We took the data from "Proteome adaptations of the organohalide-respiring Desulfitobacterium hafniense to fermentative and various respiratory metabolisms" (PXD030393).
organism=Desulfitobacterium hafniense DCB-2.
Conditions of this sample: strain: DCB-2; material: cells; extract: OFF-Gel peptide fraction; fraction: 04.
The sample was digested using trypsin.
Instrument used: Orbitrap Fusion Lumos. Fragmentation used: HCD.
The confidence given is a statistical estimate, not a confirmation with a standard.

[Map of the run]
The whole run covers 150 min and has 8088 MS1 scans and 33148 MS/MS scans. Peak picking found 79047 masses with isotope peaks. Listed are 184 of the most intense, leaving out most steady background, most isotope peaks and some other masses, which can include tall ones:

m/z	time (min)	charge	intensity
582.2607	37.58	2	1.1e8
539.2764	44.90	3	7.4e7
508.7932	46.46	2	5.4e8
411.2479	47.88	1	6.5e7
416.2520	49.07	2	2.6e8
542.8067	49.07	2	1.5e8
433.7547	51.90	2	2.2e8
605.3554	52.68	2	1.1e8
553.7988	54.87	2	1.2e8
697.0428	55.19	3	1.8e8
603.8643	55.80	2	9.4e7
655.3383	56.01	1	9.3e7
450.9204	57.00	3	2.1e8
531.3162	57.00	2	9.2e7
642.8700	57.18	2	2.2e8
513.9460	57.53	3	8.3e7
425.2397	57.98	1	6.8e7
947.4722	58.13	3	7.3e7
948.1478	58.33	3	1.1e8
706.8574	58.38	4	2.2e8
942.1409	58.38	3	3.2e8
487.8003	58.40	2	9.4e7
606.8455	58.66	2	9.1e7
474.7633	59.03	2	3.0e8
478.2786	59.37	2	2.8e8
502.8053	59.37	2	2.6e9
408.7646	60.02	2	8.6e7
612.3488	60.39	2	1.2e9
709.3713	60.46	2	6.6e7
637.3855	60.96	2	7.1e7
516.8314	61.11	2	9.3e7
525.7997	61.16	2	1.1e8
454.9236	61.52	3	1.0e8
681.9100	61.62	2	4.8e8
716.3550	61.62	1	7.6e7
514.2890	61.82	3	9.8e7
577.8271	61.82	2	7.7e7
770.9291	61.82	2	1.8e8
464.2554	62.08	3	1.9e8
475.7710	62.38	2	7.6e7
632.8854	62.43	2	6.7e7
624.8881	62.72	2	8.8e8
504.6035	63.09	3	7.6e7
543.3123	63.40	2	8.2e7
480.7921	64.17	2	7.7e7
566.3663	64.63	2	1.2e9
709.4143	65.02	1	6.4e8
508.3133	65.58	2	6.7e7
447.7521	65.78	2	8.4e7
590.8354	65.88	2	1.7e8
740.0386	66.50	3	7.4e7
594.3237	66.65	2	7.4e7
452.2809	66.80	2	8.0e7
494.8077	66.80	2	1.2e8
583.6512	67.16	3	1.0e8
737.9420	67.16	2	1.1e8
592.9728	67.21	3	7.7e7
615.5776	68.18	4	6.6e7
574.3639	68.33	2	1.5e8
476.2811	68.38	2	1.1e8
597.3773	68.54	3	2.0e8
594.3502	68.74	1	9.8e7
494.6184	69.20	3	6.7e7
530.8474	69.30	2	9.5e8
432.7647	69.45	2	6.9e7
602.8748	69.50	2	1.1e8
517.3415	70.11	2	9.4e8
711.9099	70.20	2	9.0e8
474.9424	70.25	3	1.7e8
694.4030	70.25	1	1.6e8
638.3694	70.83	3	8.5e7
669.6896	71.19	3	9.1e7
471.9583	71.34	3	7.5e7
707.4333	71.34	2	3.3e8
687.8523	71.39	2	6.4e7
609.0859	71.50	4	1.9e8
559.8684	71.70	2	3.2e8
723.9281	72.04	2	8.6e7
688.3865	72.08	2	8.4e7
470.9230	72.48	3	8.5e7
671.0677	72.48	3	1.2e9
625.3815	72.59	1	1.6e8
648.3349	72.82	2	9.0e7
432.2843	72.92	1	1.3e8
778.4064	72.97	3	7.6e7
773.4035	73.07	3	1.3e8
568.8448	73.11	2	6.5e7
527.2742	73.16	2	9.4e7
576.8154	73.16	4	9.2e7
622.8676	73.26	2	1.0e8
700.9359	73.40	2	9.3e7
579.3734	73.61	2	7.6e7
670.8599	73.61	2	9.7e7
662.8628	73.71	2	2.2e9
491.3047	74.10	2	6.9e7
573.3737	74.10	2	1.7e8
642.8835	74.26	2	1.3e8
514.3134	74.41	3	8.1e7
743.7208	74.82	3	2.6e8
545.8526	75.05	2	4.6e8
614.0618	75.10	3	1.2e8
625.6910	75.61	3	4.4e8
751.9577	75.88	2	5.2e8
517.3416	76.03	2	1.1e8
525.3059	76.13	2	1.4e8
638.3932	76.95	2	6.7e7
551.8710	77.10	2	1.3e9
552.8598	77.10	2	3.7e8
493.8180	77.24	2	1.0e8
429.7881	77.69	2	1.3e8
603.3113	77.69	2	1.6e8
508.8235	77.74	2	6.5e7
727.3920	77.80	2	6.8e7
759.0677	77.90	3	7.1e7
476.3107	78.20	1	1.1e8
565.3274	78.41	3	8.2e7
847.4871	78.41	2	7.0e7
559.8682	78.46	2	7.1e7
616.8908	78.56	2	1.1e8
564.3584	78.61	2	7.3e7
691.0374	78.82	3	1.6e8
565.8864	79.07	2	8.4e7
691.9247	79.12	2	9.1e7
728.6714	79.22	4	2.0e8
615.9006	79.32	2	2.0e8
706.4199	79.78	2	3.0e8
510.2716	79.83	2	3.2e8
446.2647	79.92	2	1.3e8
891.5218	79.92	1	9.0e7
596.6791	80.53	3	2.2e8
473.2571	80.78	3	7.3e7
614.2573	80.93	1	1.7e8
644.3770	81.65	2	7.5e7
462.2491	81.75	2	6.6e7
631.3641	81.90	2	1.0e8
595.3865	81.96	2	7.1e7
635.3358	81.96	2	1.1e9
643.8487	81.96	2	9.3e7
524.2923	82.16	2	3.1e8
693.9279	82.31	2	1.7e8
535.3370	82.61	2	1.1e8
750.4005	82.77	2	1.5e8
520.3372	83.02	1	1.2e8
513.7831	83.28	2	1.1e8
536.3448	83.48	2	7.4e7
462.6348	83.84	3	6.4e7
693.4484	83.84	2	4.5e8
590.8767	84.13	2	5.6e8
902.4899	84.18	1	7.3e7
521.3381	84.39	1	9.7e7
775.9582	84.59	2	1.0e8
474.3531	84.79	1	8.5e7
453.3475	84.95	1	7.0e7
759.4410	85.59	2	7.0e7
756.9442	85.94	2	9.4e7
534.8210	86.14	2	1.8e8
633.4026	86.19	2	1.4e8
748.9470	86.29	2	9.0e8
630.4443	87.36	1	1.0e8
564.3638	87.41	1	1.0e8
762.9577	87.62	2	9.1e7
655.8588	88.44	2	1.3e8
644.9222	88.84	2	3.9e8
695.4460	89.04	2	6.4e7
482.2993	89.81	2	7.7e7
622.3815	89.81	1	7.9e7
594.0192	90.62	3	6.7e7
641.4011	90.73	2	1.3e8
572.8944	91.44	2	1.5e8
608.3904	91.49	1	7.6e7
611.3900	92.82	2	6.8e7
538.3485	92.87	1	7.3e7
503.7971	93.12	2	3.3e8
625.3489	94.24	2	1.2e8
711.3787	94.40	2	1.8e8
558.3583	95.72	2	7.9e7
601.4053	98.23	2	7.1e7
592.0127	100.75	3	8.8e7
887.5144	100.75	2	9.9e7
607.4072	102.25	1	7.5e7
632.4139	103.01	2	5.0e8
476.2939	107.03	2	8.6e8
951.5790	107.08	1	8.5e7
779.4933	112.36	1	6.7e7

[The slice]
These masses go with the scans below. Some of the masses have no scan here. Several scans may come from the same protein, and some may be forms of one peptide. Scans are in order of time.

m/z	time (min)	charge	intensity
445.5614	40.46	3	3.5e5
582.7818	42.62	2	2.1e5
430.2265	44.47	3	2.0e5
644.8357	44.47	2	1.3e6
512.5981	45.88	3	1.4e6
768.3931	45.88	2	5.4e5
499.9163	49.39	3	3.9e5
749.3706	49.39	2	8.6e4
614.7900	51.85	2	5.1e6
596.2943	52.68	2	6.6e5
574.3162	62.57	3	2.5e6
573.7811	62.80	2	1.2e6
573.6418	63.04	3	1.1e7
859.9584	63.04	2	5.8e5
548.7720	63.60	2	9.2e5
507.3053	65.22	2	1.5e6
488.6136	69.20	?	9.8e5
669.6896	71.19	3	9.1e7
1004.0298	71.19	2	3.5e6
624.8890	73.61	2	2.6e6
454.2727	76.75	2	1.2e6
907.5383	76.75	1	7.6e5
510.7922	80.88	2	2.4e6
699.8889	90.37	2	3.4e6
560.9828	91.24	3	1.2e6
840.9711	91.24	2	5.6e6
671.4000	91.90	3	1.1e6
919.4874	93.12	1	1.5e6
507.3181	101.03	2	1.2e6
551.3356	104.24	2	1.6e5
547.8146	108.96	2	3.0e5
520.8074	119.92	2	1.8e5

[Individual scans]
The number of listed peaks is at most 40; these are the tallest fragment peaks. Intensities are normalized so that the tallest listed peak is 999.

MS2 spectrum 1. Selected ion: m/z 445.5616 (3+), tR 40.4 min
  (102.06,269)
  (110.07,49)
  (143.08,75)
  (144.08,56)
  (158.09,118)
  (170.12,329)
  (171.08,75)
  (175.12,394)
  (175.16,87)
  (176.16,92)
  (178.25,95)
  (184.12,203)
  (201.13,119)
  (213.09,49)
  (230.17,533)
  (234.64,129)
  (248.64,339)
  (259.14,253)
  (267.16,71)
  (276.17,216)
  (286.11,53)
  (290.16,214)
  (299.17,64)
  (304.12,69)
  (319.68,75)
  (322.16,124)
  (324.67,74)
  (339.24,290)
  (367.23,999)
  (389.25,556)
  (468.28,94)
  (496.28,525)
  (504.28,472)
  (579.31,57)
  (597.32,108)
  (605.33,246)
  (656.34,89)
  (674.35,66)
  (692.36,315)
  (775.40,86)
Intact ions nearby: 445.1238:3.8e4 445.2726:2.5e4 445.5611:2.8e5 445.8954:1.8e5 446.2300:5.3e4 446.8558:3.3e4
Leading candidate: (+229.16)-HEM(+15.99)STDITR (0.99)
Identified fragments: immonium E = 102.06, immonium H = 110.07, y(1)-NH3 = 158.09, y(1) = 175.12, b(1)++ = 184.12, tag ion = 230.17, b(2)++ = 248.64, y(2)-NH3 = 259.14, y(2) = 276.17, STD-H2O internal = 286.11, STD internal = 304.12, b(3)++ = 322.16, a(1) = 339.24, b(1) = 367.23, y(3) = 389.25, a(2) = 468.28, b(2) = 496.28, y(4) = 504.28, b(3)-CH4SO = 579.31, y(5) = 605.33, y(6)-H2O = 674.35, y(6) = 692.36, y(7)-CH4SO = 775.40

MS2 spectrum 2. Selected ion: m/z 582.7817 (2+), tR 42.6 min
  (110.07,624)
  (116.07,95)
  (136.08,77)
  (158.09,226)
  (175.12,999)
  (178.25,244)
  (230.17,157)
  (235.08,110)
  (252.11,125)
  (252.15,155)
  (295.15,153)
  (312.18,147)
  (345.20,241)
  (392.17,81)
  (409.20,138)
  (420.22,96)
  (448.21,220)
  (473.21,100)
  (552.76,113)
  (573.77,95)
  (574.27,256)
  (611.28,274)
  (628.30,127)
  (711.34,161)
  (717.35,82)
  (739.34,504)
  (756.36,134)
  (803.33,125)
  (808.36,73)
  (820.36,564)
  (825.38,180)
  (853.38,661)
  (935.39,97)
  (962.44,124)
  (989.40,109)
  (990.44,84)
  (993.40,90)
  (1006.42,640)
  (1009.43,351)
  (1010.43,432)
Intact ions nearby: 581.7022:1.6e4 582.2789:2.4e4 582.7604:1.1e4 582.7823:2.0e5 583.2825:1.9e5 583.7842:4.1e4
Leading candidate: (+229.16)-DCYQNHR (0.99)
Identified fragments: immonium H = 110.07, immonium Y = 136.08, y(1)-NH3 = 158.09, y(1) = 175.12, tag ion = 230.17, NH internal = 252.11, y(2)-NH3 = 295.15, y(2) = 312.18, b(1) = 345.20, y(3)-NH3 = 409.20, a(2) = 420.22, b(2) = 448.21, precursor-H2O++ = 573.77, precursor-NH3++ = 574.27, b(3) = 611.28, a(4) = 711.34, y(5) = 717.35, b(4) = 739.34, y(6)-NH3 = 803.33, y(6) = 820.36, a(5) = 825.38, b(5) = 853.38, a(6) = 962.44, b(6) = 990.44

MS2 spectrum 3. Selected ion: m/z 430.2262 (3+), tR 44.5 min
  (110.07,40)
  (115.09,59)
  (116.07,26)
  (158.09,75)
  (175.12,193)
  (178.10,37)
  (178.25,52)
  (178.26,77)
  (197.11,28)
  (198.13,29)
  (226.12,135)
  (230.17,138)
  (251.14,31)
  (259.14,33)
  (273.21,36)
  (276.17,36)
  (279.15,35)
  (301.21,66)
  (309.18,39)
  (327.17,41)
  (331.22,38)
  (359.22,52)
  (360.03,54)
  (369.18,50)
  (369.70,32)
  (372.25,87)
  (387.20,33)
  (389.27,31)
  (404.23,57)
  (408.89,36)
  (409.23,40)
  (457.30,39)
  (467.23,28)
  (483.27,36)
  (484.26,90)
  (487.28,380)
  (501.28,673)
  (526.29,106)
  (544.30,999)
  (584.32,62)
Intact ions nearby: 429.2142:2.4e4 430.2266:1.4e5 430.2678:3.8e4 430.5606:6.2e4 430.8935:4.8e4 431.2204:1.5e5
Leading candidate: (+229.16)-AADGPM(+15.99)PQTR (0.85); (+229.16)-AADGP(+15.99)MPQTR (0.15)
These differ only in where the modification sits.
Identified fragments (first sequence): y(1)-NH3 = 158.09, y(1) = 175.12, PQ-CO internal = 198.13, PQ internal = 226.12, tag ion = 230.17, y(4)++ = 251.14, y(2)-NH3 = 259.14, a(1) = 273.21, y(2) = 276.17, b(1) = 301.21, PQT internal = 327.17, b(2) = 372.25, y(3)-NH3 = 387.20, y(3) = 404.23, precursor-CH4SO+++ = 408.89, precursor-CH4SO+++ iso1 = 409.23, y(4)-H2O = 483.27, y(4)-NH3 = 484.26, b(3) = 487.28, y(4) = 501.28, b(4)-H2O = 526.29, b(4) = 544.30, y(5)-CH4SO = 584.32

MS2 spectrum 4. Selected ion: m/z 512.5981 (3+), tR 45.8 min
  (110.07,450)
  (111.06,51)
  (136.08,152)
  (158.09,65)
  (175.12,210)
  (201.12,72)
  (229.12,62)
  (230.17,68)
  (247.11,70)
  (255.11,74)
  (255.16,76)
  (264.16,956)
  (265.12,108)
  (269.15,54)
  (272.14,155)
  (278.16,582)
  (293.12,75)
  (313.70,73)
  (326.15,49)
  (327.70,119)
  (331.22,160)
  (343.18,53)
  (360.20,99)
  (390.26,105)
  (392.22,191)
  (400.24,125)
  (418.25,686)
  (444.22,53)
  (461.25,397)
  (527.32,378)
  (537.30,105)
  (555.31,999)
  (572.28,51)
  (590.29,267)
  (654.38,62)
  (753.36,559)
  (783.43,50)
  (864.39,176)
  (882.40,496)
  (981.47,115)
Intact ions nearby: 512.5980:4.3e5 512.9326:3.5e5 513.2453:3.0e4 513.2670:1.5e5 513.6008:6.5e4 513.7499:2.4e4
Leading candidate: (+229.16)-TSHVEYETANR (0.99)
Identified fragments: immonium H = 110.07, immonium Y = 136.08, y(1)-NH3 = 158.09, y(1) = 175.12, VE-CO internal = 201.12, VE internal = 229.12, tag ion = 230.17, EY-CO internal = 265.12, b(3)-H2O++ = 269.15, y(2)-NH3 = 272.14, b(3)++ = 278.16, EY internal = 293.12, b(4)++ = 327.70, b(1) = 331.22, y(3)-NH3 = 343.18, y(3) = 360.20, a(2) = 390.26, b(5)++ = 392.22, b(2)-H2O = 400.24, b(2) = 418.25, y(4)-NH3 = 444.22, y(4) = 461.25, a(3) = 527.32, b(3)-H2O = 537.30, b(3) = 555.31, y(5)-H2O = 572.28, y(5) = 590.29, b(4) = 654.38, y(6) = 753.36, b(5) = 783.43, y(7)-H2O = 864.39, y(7) = 882.40, y(8) = 981.47

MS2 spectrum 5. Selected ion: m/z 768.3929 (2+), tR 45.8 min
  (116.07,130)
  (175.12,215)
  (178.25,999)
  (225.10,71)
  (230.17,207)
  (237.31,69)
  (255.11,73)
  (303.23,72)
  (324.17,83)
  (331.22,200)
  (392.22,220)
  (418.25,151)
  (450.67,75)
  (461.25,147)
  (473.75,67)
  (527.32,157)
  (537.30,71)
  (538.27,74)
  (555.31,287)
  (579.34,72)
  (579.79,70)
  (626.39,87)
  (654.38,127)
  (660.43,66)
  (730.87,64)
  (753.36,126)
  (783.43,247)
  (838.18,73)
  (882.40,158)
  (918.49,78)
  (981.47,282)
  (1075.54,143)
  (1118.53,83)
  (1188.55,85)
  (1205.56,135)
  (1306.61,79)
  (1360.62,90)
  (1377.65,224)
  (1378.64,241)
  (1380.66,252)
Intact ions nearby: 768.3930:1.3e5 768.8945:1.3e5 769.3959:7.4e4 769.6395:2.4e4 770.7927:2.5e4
The same neutral mass as scan 4, in a different charge state and at about the same time. Shared peaks include that scan's b(4), b(5), b(5)++, y(1), y(4), y(6), y(7) and y(8).
Leading candidate: (+229.16)-TSHVEYETANR (0.99)
Identified fragments: y(1) = 175.12, SH internal = 225.10, tag ion = 230.17, a(1) = 303.23, SHV internal = 324.17, b(1) = 331.22, b(5)++ = 392.22, b(2) = 418.25, y(4) = 461.25, b(6)++ = 473.75, a(3) = 527.32, b(3)-H2O = 537.30, b(7)++ = 538.27, b(3) = 555.31, b(8)-H2O++ = 579.79, a(4) = 626.39, b(4) = 654.38, y(6) = 753.36, b(5) = 783.43, y(7) = 882.40, y(8) = 981.47, b(7) = 1075.54, y(9) = 1118.53, y(10) = 1205.56

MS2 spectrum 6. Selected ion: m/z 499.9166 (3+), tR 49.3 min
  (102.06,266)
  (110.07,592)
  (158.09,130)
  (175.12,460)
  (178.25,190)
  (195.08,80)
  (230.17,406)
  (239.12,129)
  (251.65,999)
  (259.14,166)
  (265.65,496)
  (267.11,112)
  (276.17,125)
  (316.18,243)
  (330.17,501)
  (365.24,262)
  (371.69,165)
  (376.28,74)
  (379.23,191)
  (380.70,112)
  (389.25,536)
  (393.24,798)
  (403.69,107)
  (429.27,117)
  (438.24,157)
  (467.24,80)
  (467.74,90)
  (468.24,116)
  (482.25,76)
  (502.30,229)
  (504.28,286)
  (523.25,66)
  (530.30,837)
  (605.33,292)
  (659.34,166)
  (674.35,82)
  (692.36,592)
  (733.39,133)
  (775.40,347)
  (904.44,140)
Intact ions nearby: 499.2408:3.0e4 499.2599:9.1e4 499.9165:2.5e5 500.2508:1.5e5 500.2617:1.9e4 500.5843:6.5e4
Compared with scan 1, this peptide measures about 163.07 Da heavier. The peaks in common include that scan's y(1), y(2), y(3), y(4), y(5) and y(6). Shifted by that mass, divided by the ion's charge: scan 1's b(1) to 530.30 (b(2) here), b(1)++ to 265.65 (b(2)++ here), b(2) to 659.34 (b(3) here), b(2)++ to 330.17 (b(3)++ here), b(3)++ to 403.69 (b(4)++ here).
Leading candidate: (+229.16)-YHEM(+15.99)STDITR (0.99)
Identified fragments: immonium E = 102.06, immonium H = 110.07, y(1)-NH3 = 158.09, y(1) = 175.12, tag ion = 230.17, HE-CO internal = 239.12, y(2)-NH3 = 259.14, b(2)++ = 265.65, HE internal = 267.11, y(2) = 276.17, b(3)++ = 330.17, a(1) = 365.24, y(3) = 389.25, b(1) = 393.24, b(4)++ = 403.69, a(2) = 502.30, y(4) = 504.28, b(2) = 530.30, y(5) = 605.33, b(3) = 659.34, y(6)-H2O = 674.35, y(6) = 692.36, y(7)-CH4SO = 775.40, y(8)-CH4SO = 904.44

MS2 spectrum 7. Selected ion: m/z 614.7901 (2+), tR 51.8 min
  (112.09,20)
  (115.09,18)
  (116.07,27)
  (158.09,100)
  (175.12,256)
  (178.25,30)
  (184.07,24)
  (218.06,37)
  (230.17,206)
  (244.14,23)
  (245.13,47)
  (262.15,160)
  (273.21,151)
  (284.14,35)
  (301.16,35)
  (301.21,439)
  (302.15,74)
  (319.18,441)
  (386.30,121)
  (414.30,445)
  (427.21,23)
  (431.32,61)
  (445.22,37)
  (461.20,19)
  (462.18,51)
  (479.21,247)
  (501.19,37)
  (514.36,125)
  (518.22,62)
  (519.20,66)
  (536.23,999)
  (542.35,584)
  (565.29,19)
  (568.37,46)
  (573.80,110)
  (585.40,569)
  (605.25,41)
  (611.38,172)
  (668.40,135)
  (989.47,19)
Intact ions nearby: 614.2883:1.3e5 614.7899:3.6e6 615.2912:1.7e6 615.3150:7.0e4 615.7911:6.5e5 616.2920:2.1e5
Leading candidate: (+229.16)-ALQC(+47.98)GC(+57.02)GSR (0.90)
Identified fragments: immonium R-NH3 = 112.09, y(1)-NH3 = 158.09, y(1) = 175.12, GC(+57.02) internal = 218.06, tag ion = 230.17, y(2)-H2O = 244.14, y(2)-NH3 = 245.13, y(2) = 262.15, a(1) = 273.21, y(3)-H2O = 301.16, b(1) = 301.21, y(3)-NH3 = 302.15, y(3) = 319.18, a(2) = 386.30, b(2) = 414.30, y(4)-H2O = 461.20, y(4)-NH3 = 462.18, y(4) = 479.21, a(3) = 514.36, y(5)-H2O = 518.22, y(5)-NH3 = 519.20, y(5) = 536.23, b(3) = 542.35

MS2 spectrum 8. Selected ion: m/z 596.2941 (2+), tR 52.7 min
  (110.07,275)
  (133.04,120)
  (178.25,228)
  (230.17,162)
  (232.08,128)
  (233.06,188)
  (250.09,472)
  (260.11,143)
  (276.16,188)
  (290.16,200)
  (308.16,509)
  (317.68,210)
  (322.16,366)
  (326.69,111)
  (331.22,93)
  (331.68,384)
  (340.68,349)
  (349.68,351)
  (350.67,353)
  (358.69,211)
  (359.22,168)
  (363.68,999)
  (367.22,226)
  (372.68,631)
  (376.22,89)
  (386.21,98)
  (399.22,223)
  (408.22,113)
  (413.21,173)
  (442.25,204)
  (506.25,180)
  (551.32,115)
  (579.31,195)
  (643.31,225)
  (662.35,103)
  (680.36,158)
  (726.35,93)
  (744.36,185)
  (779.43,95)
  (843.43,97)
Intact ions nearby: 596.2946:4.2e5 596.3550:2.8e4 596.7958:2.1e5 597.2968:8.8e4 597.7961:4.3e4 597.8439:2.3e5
Leading candidate: (+229.16)-EM(+15.99)HTVVC(+57.02)A (0.99)
Identified fragments: immonium H = 110.07, immonium C(cam) = 133.04, tag ion = 230.17, y(2)-H2O = 232.08, y(2) = 250.09, a(1) = 331.22, b(1) = 359.22, b(4)-H2O++ = 363.68, b(4)++ = 372.68, b(5)-H2O++ = 413.21, b(2)-CH4SO = 442.25, b(2) = 506.25, b(3)-CH4SO = 579.31, b(3) = 643.31, b(4)-CH4SO = 680.36, b(4)-H2O = 726.35, b(4) = 744.36, b(5)-CH4SO = 779.43, b(5) = 843.43

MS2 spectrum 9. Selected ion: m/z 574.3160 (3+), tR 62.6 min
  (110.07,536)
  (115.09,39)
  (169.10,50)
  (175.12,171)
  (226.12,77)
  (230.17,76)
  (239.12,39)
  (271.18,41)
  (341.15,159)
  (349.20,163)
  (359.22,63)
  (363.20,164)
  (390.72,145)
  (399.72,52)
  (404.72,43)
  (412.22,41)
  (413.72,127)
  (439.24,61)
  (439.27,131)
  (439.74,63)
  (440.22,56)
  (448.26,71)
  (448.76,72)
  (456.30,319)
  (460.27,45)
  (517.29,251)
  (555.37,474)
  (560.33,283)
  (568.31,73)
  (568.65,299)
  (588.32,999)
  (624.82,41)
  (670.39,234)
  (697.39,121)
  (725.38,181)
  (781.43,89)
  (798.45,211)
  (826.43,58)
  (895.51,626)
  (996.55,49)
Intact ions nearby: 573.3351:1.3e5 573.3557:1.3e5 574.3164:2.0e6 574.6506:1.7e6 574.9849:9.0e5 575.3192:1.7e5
Leading candidate: (+229.16)-ETGAHTPQDVPALR (0.99)
Identified fragments: immonium H = 110.07, PA internal = 169.10, y(1) = 175.12, PQ internal = 226.12, tag ion = 230.17, HT internal = 239.12, y(2)-NH3 = 271.18, PQD internal = 341.15, b(1) = 359.22, b(5)++ = 363.20, b(6)-H2O++ = 404.72, b(6)++ = 413.72, y(4)-NH3 = 439.27, y(8)-NH3++ = 439.74, PQDV internal = 440.22, y(8)++ = 448.26, y(8)++ iso1 = 448.76, y(4) = 456.30, b(2) = 460.27, b(3) = 517.29, y(5) = 555.37, a(4) = 560.33, precursor-H2O+++ = 568.31, b(4) = 588.32, y(6) = 670.39, a(5) = 697.39, b(5) = 725.38, y(7)-NH3 = 781.43, y(7) = 798.45, b(6) = 826.43, y(8) = 895.51, y(9) = 996.55

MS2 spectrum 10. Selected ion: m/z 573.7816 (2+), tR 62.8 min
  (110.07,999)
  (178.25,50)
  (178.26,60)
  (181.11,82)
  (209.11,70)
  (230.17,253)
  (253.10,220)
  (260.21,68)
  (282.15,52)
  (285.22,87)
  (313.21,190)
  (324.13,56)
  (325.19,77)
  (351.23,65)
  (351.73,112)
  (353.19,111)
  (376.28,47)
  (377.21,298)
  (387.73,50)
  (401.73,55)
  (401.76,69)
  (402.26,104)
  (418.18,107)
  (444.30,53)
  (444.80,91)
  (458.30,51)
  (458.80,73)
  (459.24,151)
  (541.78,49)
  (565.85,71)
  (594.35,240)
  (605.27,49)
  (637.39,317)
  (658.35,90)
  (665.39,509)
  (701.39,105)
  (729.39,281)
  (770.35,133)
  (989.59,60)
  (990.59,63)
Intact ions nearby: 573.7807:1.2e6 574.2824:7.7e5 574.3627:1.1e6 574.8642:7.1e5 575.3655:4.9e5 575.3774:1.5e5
Leading candidate: (+229.16)-M(+15.99)PPSAHDF (0.30)
Identified fragments: immonium H = 110.07, tag ion = 230.17, PPS internal = 282.15, AHD internal = 324.13, PPSA internal = 353.19, b(1) = 377.21, y(3) = 418.18, precursor-CH4SO++ = 541.78, b(4)-CH4SO = 594.35, PPSAHD internal = 605.27, b(4) = 658.35, b(5)-CH4SO = 665.39, a(5) = 701.39, b(5) = 729.39, y(7) = 770.35

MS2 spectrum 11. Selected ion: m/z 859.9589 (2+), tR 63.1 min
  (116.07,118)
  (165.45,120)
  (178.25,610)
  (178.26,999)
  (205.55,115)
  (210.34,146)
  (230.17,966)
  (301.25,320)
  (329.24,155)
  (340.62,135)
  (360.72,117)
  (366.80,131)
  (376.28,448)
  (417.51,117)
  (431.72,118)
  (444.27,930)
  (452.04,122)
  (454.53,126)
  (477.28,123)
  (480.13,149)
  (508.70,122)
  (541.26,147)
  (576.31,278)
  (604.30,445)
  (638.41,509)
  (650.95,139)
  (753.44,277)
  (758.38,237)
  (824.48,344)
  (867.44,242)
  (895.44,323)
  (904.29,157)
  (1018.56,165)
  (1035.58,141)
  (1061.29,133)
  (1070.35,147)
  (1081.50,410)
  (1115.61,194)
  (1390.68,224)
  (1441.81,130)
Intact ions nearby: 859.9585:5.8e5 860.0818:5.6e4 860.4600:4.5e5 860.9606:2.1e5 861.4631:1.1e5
Leading candidate: (+229.16)-VDC(+57.02)PGHADYVK(+229.16) (0.99)
Identified fragments: tag ion = 230.17, a(1) = 301.25, b(1) = 329.24, y(1) = 376.28, b(2) = 444.27, b(8)++ = 541.26, a(3) = 576.31, b(3) = 604.30, y(3) = 638.41, y(4) = 753.44, b(5) = 758.38, y(5) = 824.48, a(6) = 867.44, b(6) = 895.44, y(7) = 1018.56, b(8) = 1081.50, y(8) = 1115.61, y(10) = 1390.68

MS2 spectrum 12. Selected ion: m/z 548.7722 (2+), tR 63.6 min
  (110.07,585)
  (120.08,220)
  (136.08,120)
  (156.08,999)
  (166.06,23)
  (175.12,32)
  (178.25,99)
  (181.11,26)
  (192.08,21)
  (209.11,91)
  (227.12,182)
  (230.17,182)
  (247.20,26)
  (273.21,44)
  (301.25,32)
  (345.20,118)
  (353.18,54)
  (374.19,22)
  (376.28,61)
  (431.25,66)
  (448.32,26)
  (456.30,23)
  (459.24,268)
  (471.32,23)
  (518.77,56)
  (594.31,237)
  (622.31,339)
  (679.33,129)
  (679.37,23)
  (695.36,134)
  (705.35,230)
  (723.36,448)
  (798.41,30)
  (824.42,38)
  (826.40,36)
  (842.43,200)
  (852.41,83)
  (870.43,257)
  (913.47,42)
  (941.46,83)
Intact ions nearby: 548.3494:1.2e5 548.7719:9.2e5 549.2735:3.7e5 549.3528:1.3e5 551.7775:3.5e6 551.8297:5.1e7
Leading candidate: (+229.16)-DNYTFAH (0.99)
Identified fragments: immonium H = 110.07, immonium F = 120.08, immonium Y = 136.08, y(1) = 156.08, y(2)-H2O = 209.11, y(2) = 227.12, tag ion = 230.17, b(1) = 345.20, y(3) = 374.19, a(2) = 431.25, b(2) = 459.24, a(3) = 594.31, b(3) = 622.31, a(4) = 695.36, b(4)-H2O = 705.35, b(4) = 723.36, a(5) = 842.43, b(5)-H2O = 852.41, b(5) = 870.43, a(6) = 913.47, b(6) = 941.46

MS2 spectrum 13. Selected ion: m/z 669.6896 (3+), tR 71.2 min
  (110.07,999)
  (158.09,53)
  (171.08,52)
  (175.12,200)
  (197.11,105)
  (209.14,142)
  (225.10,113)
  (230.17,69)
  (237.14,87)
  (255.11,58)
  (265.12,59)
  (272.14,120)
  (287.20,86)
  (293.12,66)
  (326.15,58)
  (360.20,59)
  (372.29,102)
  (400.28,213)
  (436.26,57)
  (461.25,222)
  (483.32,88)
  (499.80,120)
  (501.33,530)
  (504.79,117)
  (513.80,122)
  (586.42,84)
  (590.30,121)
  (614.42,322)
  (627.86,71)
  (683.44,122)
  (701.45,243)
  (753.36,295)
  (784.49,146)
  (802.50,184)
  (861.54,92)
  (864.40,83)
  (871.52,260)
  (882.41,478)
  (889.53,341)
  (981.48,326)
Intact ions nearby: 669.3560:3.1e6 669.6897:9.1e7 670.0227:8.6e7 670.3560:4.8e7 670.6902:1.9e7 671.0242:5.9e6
Against scan 4, the neutral mass is about 471.27 Da heavier. Shared peaks include that scan's y(1), y(3), y(4), y(5), y(6), y(7) and y(8). Moved by the same mass, divided by the ion's charge: that scan's b(1) to 802.50 (b(6) here), b(2) to 889.53 (b(7) here), b(3)++ to 513.80 (b(8)++ here), b(5)++ to 627.86 (b(10)++ here).
Leading candidate: (+229.16)-GITISTSHVEYETANR (0.99)
Identified fragments: immonium H = 110.07, y(1)-NH3 = 158.09, y(1) = 175.12, SH-CO internal = 197.11, HV-CO internal = 209.14, SH internal = 225.10, tag ion = 230.17, HV internal = 237.14, EY-CO internal = 265.12, y(2)-NH3 = 272.14, b(1) = 287.20, EY internal = 293.12, TSH internal = 326.15, y(3) = 360.20, a(2) = 372.29, b(2) = 400.28, y(4) = 461.25, b(3)-H2O = 483.32, b(3) = 501.33, b(8)-H2O++ = 504.79, b(8)++ = 513.80, a(4) = 586.42, y(5) = 590.30, b(4) = 614.42, b(10)++ = 627.86, b(5)-H2O = 683.44, b(5) = 701.45, y(6) = 753.36, b(6)-H2O = 784.49, b(6) = 802.50, a(7) = 861.54, y(7)-H2O = 864.40, b(7)-H2O = 871.52, y(7) = 882.41, b(7) = 889.53, y(8) = 981.48

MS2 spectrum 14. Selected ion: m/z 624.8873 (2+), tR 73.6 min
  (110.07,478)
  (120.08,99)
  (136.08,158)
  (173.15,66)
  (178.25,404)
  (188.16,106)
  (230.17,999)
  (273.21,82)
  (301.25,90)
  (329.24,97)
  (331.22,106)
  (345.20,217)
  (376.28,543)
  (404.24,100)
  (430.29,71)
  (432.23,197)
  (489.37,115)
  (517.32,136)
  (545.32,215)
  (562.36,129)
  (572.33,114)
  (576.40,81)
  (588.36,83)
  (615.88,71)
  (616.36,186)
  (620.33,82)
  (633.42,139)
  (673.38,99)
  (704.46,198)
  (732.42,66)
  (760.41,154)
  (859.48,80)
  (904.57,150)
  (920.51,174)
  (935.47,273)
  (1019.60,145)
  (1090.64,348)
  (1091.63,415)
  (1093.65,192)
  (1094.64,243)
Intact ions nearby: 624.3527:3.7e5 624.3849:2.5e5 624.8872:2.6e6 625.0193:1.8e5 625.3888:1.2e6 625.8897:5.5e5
Leading candidate: (+229.16)-DSLAGSIK(+229.16) (0.99)
Identified fragments: tag ion = 230.17, b(1) = 345.20, y(1) = 376.28, a(2) = 404.24, b(2) = 432.23, y(2) = 489.37, a(3) = 517.32, b(3) = 545.32, y(3) = 576.40, a(4) = 588.36, precursor-H2O++ = 615.88, b(4) = 616.36, y(4) = 633.42, b(5) = 673.38, y(5) = 704.46, a(6) = 732.42, b(6) = 760.41, y(7) = 904.57

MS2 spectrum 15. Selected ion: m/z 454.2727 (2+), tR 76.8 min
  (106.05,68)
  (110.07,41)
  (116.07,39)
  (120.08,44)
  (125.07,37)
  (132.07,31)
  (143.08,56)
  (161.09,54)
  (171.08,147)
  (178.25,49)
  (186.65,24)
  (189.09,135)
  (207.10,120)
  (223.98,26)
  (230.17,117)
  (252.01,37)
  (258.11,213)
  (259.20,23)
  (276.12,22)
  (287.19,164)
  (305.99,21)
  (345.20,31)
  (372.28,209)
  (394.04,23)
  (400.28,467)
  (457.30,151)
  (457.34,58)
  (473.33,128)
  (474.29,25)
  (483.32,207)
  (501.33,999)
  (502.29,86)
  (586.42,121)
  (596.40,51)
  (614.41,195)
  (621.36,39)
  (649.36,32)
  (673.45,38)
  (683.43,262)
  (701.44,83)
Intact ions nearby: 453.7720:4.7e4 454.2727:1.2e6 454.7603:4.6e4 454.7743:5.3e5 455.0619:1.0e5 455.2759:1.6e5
Compared with scan 13, the neutral mass is about 1099.52 Da lighter. The peaks in common include scan 13's b(1), b(2), b(3), b(4) and b(5).
Leading candidate: (+229.16)-GITISTS (0.99)
Identified fragments: y(1) = 106.05, y(2)-H2O = 189.09, y(2) = 207.10, tag ion = 230.17, a(1) = 259.20, y(3)-H2O = 276.12, b(1) = 287.19, a(2) = 372.28, b(2) = 400.28, a(3) = 473.33, b(3)-H2O = 483.32, b(3) = 501.33, a(4) = 586.42, b(4)-H2O = 596.40, b(4) = 614.41, a(5) = 673.45, b(5)-H2O = 683.43, b(5) = 701.44

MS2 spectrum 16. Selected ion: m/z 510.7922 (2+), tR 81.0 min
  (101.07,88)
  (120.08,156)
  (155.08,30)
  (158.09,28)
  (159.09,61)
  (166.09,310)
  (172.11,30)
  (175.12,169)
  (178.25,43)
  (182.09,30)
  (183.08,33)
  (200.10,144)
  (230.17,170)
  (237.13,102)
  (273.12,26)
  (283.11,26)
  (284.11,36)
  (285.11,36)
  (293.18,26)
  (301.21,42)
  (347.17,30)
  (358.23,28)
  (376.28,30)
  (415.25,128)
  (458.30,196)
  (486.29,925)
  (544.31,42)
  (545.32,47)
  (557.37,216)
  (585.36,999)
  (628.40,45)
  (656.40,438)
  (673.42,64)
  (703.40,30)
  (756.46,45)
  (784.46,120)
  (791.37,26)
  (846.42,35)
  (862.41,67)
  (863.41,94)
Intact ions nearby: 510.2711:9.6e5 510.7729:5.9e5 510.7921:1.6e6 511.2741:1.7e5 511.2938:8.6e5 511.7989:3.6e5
Leading candidate: (+229.16)-AGGAVAQAF (0.99)
Identified fragments: immonium Q = 101.07, immonium F = 120.08, y(1) = 166.09, AQ-CO internal = 172.11, AQ internal = 200.10, tag ion = 230.17, y(2) = 237.13, b(1) = 301.21, y(3)-H2O = 347.17, b(2) = 358.23, b(3) = 415.25, a(4) = 458.30, b(4) = 486.29, a(5) = 557.37, b(5) = 585.36, a(6) = 628.40, b(6) = 656.40, a(7) = 756.46, b(7) = 784.46

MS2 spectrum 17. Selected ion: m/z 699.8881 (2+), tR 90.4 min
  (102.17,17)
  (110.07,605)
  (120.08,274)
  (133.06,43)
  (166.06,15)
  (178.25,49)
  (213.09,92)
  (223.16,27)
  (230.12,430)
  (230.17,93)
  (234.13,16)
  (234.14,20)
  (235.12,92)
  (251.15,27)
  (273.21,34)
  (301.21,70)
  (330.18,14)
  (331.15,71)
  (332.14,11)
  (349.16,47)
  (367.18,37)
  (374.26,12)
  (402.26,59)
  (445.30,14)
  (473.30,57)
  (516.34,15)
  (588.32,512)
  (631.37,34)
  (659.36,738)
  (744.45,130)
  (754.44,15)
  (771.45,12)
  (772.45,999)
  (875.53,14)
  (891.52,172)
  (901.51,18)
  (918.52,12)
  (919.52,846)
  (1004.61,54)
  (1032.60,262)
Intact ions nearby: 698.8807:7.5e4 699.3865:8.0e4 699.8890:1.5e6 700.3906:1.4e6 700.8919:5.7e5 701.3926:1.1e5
Leading candidate: (+229.16)-ATADALFLHPN (0.99)
Identified fragments: immonium H = 110.07, immonium F = 120.08, y(1) = 133.06, y(2)-NH3 = 213.09, LH-CO internal = 223.16, y(2) = 230.12, tag ion = 230.17, HP internal = 235.12, LH internal = 251.15, a(1) = 273.21, b(1) = 301.21, y(3)-H2O = 349.16, y(3) = 367.18, a(2) = 374.26, b(2) = 402.26, a(3) = 445.30, b(3) = 473.30, b(4) = 588.32, a(5) = 631.37, b(5) = 659.36, a(6) = 744.45, b(6)-H2O = 754.44, b(6) = 772.45, a(7) = 891.52, b(7)-H2O = 901.51, b(7) = 919.52, a(8) = 1004.61, b(8) = 1032.60

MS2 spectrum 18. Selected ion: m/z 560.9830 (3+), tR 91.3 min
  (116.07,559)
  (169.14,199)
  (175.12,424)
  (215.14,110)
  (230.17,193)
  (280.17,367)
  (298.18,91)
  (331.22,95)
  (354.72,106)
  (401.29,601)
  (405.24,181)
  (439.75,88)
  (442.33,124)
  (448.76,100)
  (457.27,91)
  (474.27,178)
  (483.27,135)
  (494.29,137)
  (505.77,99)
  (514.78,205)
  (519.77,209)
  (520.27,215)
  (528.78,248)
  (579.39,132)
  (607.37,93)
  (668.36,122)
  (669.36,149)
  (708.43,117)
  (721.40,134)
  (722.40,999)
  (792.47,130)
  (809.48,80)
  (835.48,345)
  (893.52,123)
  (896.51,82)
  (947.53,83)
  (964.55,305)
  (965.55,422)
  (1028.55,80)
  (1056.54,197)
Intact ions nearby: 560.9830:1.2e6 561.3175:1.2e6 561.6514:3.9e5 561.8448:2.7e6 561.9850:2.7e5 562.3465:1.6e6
Leading candidate: (+229.16)-VLHETSC(+57.02)PVTIVP (0.99)
Identified fragments: y(1) = 116.07, y(2) = 215.14, tag ion = 230.17, PVT-H2O internal = 280.17, PVT internal = 298.18, b(4)++ = 354.72, b(5)++ = 405.24, b(6)-H2O++ = 439.75, b(2) = 442.33, b(6)++ = 448.76, b(7)-H2O++ = 519.77, b(7)-H2O++ iso1 = 520.27, b(7)++ = 528.78, b(3) = 579.39, b(10)-H2O++ = 668.36, b(4) = 708.43, b(5) = 809.48, b(6) = 896.51, a(7) = 1028.55, b(7) = 1056.54

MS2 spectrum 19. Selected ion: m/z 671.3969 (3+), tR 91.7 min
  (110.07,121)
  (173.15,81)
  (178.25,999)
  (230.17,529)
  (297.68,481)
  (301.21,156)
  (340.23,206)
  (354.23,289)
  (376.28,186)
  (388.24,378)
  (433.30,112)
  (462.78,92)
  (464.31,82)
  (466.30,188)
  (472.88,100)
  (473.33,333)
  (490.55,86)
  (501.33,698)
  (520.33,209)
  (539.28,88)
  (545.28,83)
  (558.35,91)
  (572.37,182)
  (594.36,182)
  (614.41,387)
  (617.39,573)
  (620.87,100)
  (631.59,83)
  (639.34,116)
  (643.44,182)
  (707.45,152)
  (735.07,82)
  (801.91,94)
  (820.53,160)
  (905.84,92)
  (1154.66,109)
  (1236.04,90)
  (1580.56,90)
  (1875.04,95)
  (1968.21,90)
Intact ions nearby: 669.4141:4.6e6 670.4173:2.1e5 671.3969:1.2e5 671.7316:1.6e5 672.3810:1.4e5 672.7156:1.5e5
Leading candidate: (+229.16)-VHQIIFGELEPSGK(+229.16) (0.99)
Identified fragments: immonium H = 110.07, tag ion = 230.17, b(3)++ = 297.68, b(4)++ = 354.23, y(1) = 376.28, y(2) = 433.30, b(2) = 466.30, y(3) = 520.33, b(3) = 594.36, y(4) = 617.39, b(4) = 707.45, b(5) = 820.53

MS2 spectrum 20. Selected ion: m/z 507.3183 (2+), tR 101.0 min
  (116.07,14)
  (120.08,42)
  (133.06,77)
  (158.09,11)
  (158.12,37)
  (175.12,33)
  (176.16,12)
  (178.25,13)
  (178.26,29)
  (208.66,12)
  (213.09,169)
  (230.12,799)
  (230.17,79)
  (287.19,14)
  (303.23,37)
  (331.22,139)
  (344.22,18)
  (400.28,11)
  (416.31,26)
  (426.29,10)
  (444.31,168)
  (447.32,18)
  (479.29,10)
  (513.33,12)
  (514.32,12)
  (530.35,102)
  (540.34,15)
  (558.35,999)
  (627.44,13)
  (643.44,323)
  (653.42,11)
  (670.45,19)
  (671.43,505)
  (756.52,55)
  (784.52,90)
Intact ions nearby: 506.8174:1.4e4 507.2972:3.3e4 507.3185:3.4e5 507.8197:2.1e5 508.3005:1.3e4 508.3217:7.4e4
Leading candidate: (+229.16)-TLNLLPN (0.99)
Identified fragments: y(1) = 133.06, y(2)-NH3 = 213.09, y(2) = 230.12, tag ion = 230.17, a(1) = 303.23, b(1) = 331.22, a(2) = 416.31, b(2)-H2O = 426.29, b(2) = 444.31, a(3) = 530.35, b(3)-H2O = 540.34, b(3) = 558.35, a(4) = 643.44, b(4)-H2O = 653.42, b(4) = 671.43, a(5) = 756.52, b(5) = 784.52

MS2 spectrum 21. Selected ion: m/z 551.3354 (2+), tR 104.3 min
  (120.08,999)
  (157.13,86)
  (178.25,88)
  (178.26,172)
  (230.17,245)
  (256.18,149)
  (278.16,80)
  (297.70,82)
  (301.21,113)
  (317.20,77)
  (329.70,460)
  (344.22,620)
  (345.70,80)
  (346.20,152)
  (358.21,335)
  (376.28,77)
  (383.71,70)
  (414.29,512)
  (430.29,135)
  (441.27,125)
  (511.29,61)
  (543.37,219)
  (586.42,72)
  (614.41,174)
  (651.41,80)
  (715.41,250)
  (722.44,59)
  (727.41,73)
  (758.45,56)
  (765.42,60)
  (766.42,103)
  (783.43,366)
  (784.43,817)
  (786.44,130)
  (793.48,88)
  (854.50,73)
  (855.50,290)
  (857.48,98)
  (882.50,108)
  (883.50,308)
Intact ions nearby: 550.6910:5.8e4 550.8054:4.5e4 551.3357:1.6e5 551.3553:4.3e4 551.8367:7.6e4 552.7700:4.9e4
Leading candidate: (+229.16)-ALPM(+15.99)GAALL (0.80)
Identified fragments: tag ion = 230.17, b(1) = 301.21, b(2) = 414.29, b(5)-CH4SO = 651.41, b(5) = 715.41, b(6)-CH4SO = 722.44, a(6) = 758.45, b(6) = 786.44, b(7)-CH4SO = 793.48, b(7) = 857.48

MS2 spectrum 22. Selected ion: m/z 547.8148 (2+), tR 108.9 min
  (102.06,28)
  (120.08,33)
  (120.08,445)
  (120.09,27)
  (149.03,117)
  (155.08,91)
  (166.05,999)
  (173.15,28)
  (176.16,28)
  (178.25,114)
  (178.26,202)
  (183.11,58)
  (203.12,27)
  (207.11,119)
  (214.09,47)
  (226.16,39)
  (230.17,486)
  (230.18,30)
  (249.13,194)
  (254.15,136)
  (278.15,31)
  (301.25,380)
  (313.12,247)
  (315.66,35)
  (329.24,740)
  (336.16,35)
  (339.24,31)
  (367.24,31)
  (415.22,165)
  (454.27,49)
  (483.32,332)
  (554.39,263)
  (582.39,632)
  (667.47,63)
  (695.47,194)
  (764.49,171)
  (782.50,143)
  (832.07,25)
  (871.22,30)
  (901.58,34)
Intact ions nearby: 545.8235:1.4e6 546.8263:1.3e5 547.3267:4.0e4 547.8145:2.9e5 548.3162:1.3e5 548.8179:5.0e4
Leading candidate: (+229.16)-VPGVLSFM(+15.99) (0.99)
Identified fragments: y(1)-CH4SO = 102.06, immonium F = 120.08, PG internal = 155.08, y(1) = 166.05, tag ion = 230.17, y(2)-CH4SO = 249.13, PGV internal = 254.15, a(1) = 301.25, y(2) = 313.12, b(1) = 329.24, y(3)-CH4SO = 336.16, PGVL internal = 367.24, PGVLS internal = 454.27, b(3) = 483.32, a(4) = 554.39, b(4) = 582.39, a(5) = 667.47, b(5) = 695.47, b(6)-H2O = 764.49, b(6) = 782.50

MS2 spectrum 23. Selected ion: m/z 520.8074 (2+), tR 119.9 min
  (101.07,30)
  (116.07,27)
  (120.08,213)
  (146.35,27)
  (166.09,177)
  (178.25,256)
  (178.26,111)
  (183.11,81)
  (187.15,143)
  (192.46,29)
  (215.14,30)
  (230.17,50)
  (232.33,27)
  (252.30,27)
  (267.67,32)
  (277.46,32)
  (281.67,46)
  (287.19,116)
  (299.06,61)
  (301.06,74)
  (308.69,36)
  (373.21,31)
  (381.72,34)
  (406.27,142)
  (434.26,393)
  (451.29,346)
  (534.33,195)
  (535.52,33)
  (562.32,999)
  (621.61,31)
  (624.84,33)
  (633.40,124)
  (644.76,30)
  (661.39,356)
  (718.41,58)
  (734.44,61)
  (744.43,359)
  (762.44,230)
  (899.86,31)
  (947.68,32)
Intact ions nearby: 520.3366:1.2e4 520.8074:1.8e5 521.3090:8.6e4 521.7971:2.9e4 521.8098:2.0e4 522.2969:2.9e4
Leading candidate: (+229.16)-GFQVTLF (0.99)
Identified fragments: immonium Q = 101.07, immonium F = 120.08, y(1) = 166.09, TL-CO internal = 187.15, TL internal = 215.14, tag ion = 230.17, b(1) = 287.19, a(2) = 406.27, b(2) = 434.26, a(3) = 534.33, b(3) = 562.32, a(4) = 633.40, b(4) = 661.39, a(5) = 734.44, b(5)-H2O = 744.43, b(5) = 762.44

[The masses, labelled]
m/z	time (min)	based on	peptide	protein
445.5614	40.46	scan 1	(+229.16)-HEM(+15.99)STDITR	Glycolate oxidase iron-sulfur subunit (B8FVY4)
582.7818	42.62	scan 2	(+229.16)-DCYQNHR	Uncharacterized protein (B8FYZ6)
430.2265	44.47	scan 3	(+229.16)-AADGPM(+15.99)PQTR (site uncertain)	tuf
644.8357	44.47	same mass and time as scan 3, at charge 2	(+229.16)-AADGPM(+15.99)PQTR (site uncertain)	tuf
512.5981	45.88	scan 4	(+229.16)-TSHVEYETANR	tuf
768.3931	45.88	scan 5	(+229.16)-TSHVEYETANR	tuf
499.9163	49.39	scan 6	(+229.16)-YHEM(+15.99)STDITR	Glycolate oxidase iron-sulfur subunit (B8FVY4)
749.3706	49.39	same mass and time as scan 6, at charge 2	(+229.16)-YHEM(+15.99)STDITR	Glycolate oxidase iron-sulfur subunit (B8FVY4)
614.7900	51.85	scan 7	(+229.16)-ALQC(+47.98)GC(+57.02)GSR	tuf
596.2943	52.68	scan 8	(+229.16)-EM(+15.99)HTVVC(+57.02)A	Uncharacterized protein (B8FYZ6)
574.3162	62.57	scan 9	(+229.16)-ETGAHTPQDVPALR	Metal dependent phosphohydrolase (B8FUL4)
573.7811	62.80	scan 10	(+229.16)-M(+15.99)PPSAHDF (only a guess)	FAD dependent oxidoreductase (B8G1B5), if the peptide is right
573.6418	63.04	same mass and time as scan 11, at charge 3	(+229.16)-VDC(+57.02)PGHADYVK(+229.16)	tuf
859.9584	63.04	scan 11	(+229.16)-VDC(+57.02)PGHADYVK(+229.16)	tuf
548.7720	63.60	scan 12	(+229.16)-DNYTFAH	Metal dependent phosphohydrolase (B8G020)
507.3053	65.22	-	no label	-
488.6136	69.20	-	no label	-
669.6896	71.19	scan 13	(+229.16)-GITISTSHVEYETANR	tuf
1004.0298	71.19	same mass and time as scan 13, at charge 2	(+229.16)-GITISTSHVEYETANR	tuf
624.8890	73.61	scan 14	(+229.16)-DSLAGSIK(+229.16)	Amidohydrolase (B8FUG1)
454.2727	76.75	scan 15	(+229.16)-GITISTS	tuf
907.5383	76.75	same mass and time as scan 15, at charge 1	(+229.16)-GITISTS	tuf
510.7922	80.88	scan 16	(+229.16)-AGGAVAQAF	tuf
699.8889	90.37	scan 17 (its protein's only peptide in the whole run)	(+229.16)-ATADALFLHPN	Transcriptional regulator, CdaR (B8FWS7) (rests on one peptide)
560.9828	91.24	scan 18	(+229.16)-VLHETSC(+57.02)PVTIVP	UspA domain protein (B8FX47)
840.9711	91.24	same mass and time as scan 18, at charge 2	(+229.16)-VLHETSC(+57.02)PVTIVP	UspA domain protein (B8FX47)
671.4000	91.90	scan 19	(+229.16)-VHQIIFGELEPSGK(+229.16)	2-dehydropantoate 2-reductase (B8G0U3)
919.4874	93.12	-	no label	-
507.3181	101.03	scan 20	(+229.16)-TLNLLPN	D-amino-acid transaminase (B8FVN2)
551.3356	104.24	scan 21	(+229.16)-ALPM(+15.99)GAALL (uncertain)	Amidohydrolase (B8FUG1), if the peptide is right
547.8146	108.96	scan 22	(+229.16)-VPGVLSFM(+15.99)	Cytochrome bd ubiquinol oxidase subunit I (B8G248)
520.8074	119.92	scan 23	(+229.16)-GFQVTLF	FAD dependent oxidoreductase (B8G1B5)

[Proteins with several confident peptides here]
- Scans 1 and 6: 2 peptides of Glycolate oxidase iron-sulfur subunit (Dhaf_0706, B8FVY4). These scans cover residues 354-363 of its 414 residues.
- Scans 2 and 8: 2 peptides of Uncharacterized protein (Dhaf_4753, B8FYZ6). These scans cover residues 59-66 and 88-94 of its 97 residues.
- Scans 3, 4, 5, 7, 11, 13, 15 and 16: 7 peptides of Elongation factor Tu (tuf, B8G1W4). These scans cover residues 39-47, 60-75, 80-90, 108-117 and 178-186 of its 400 residues.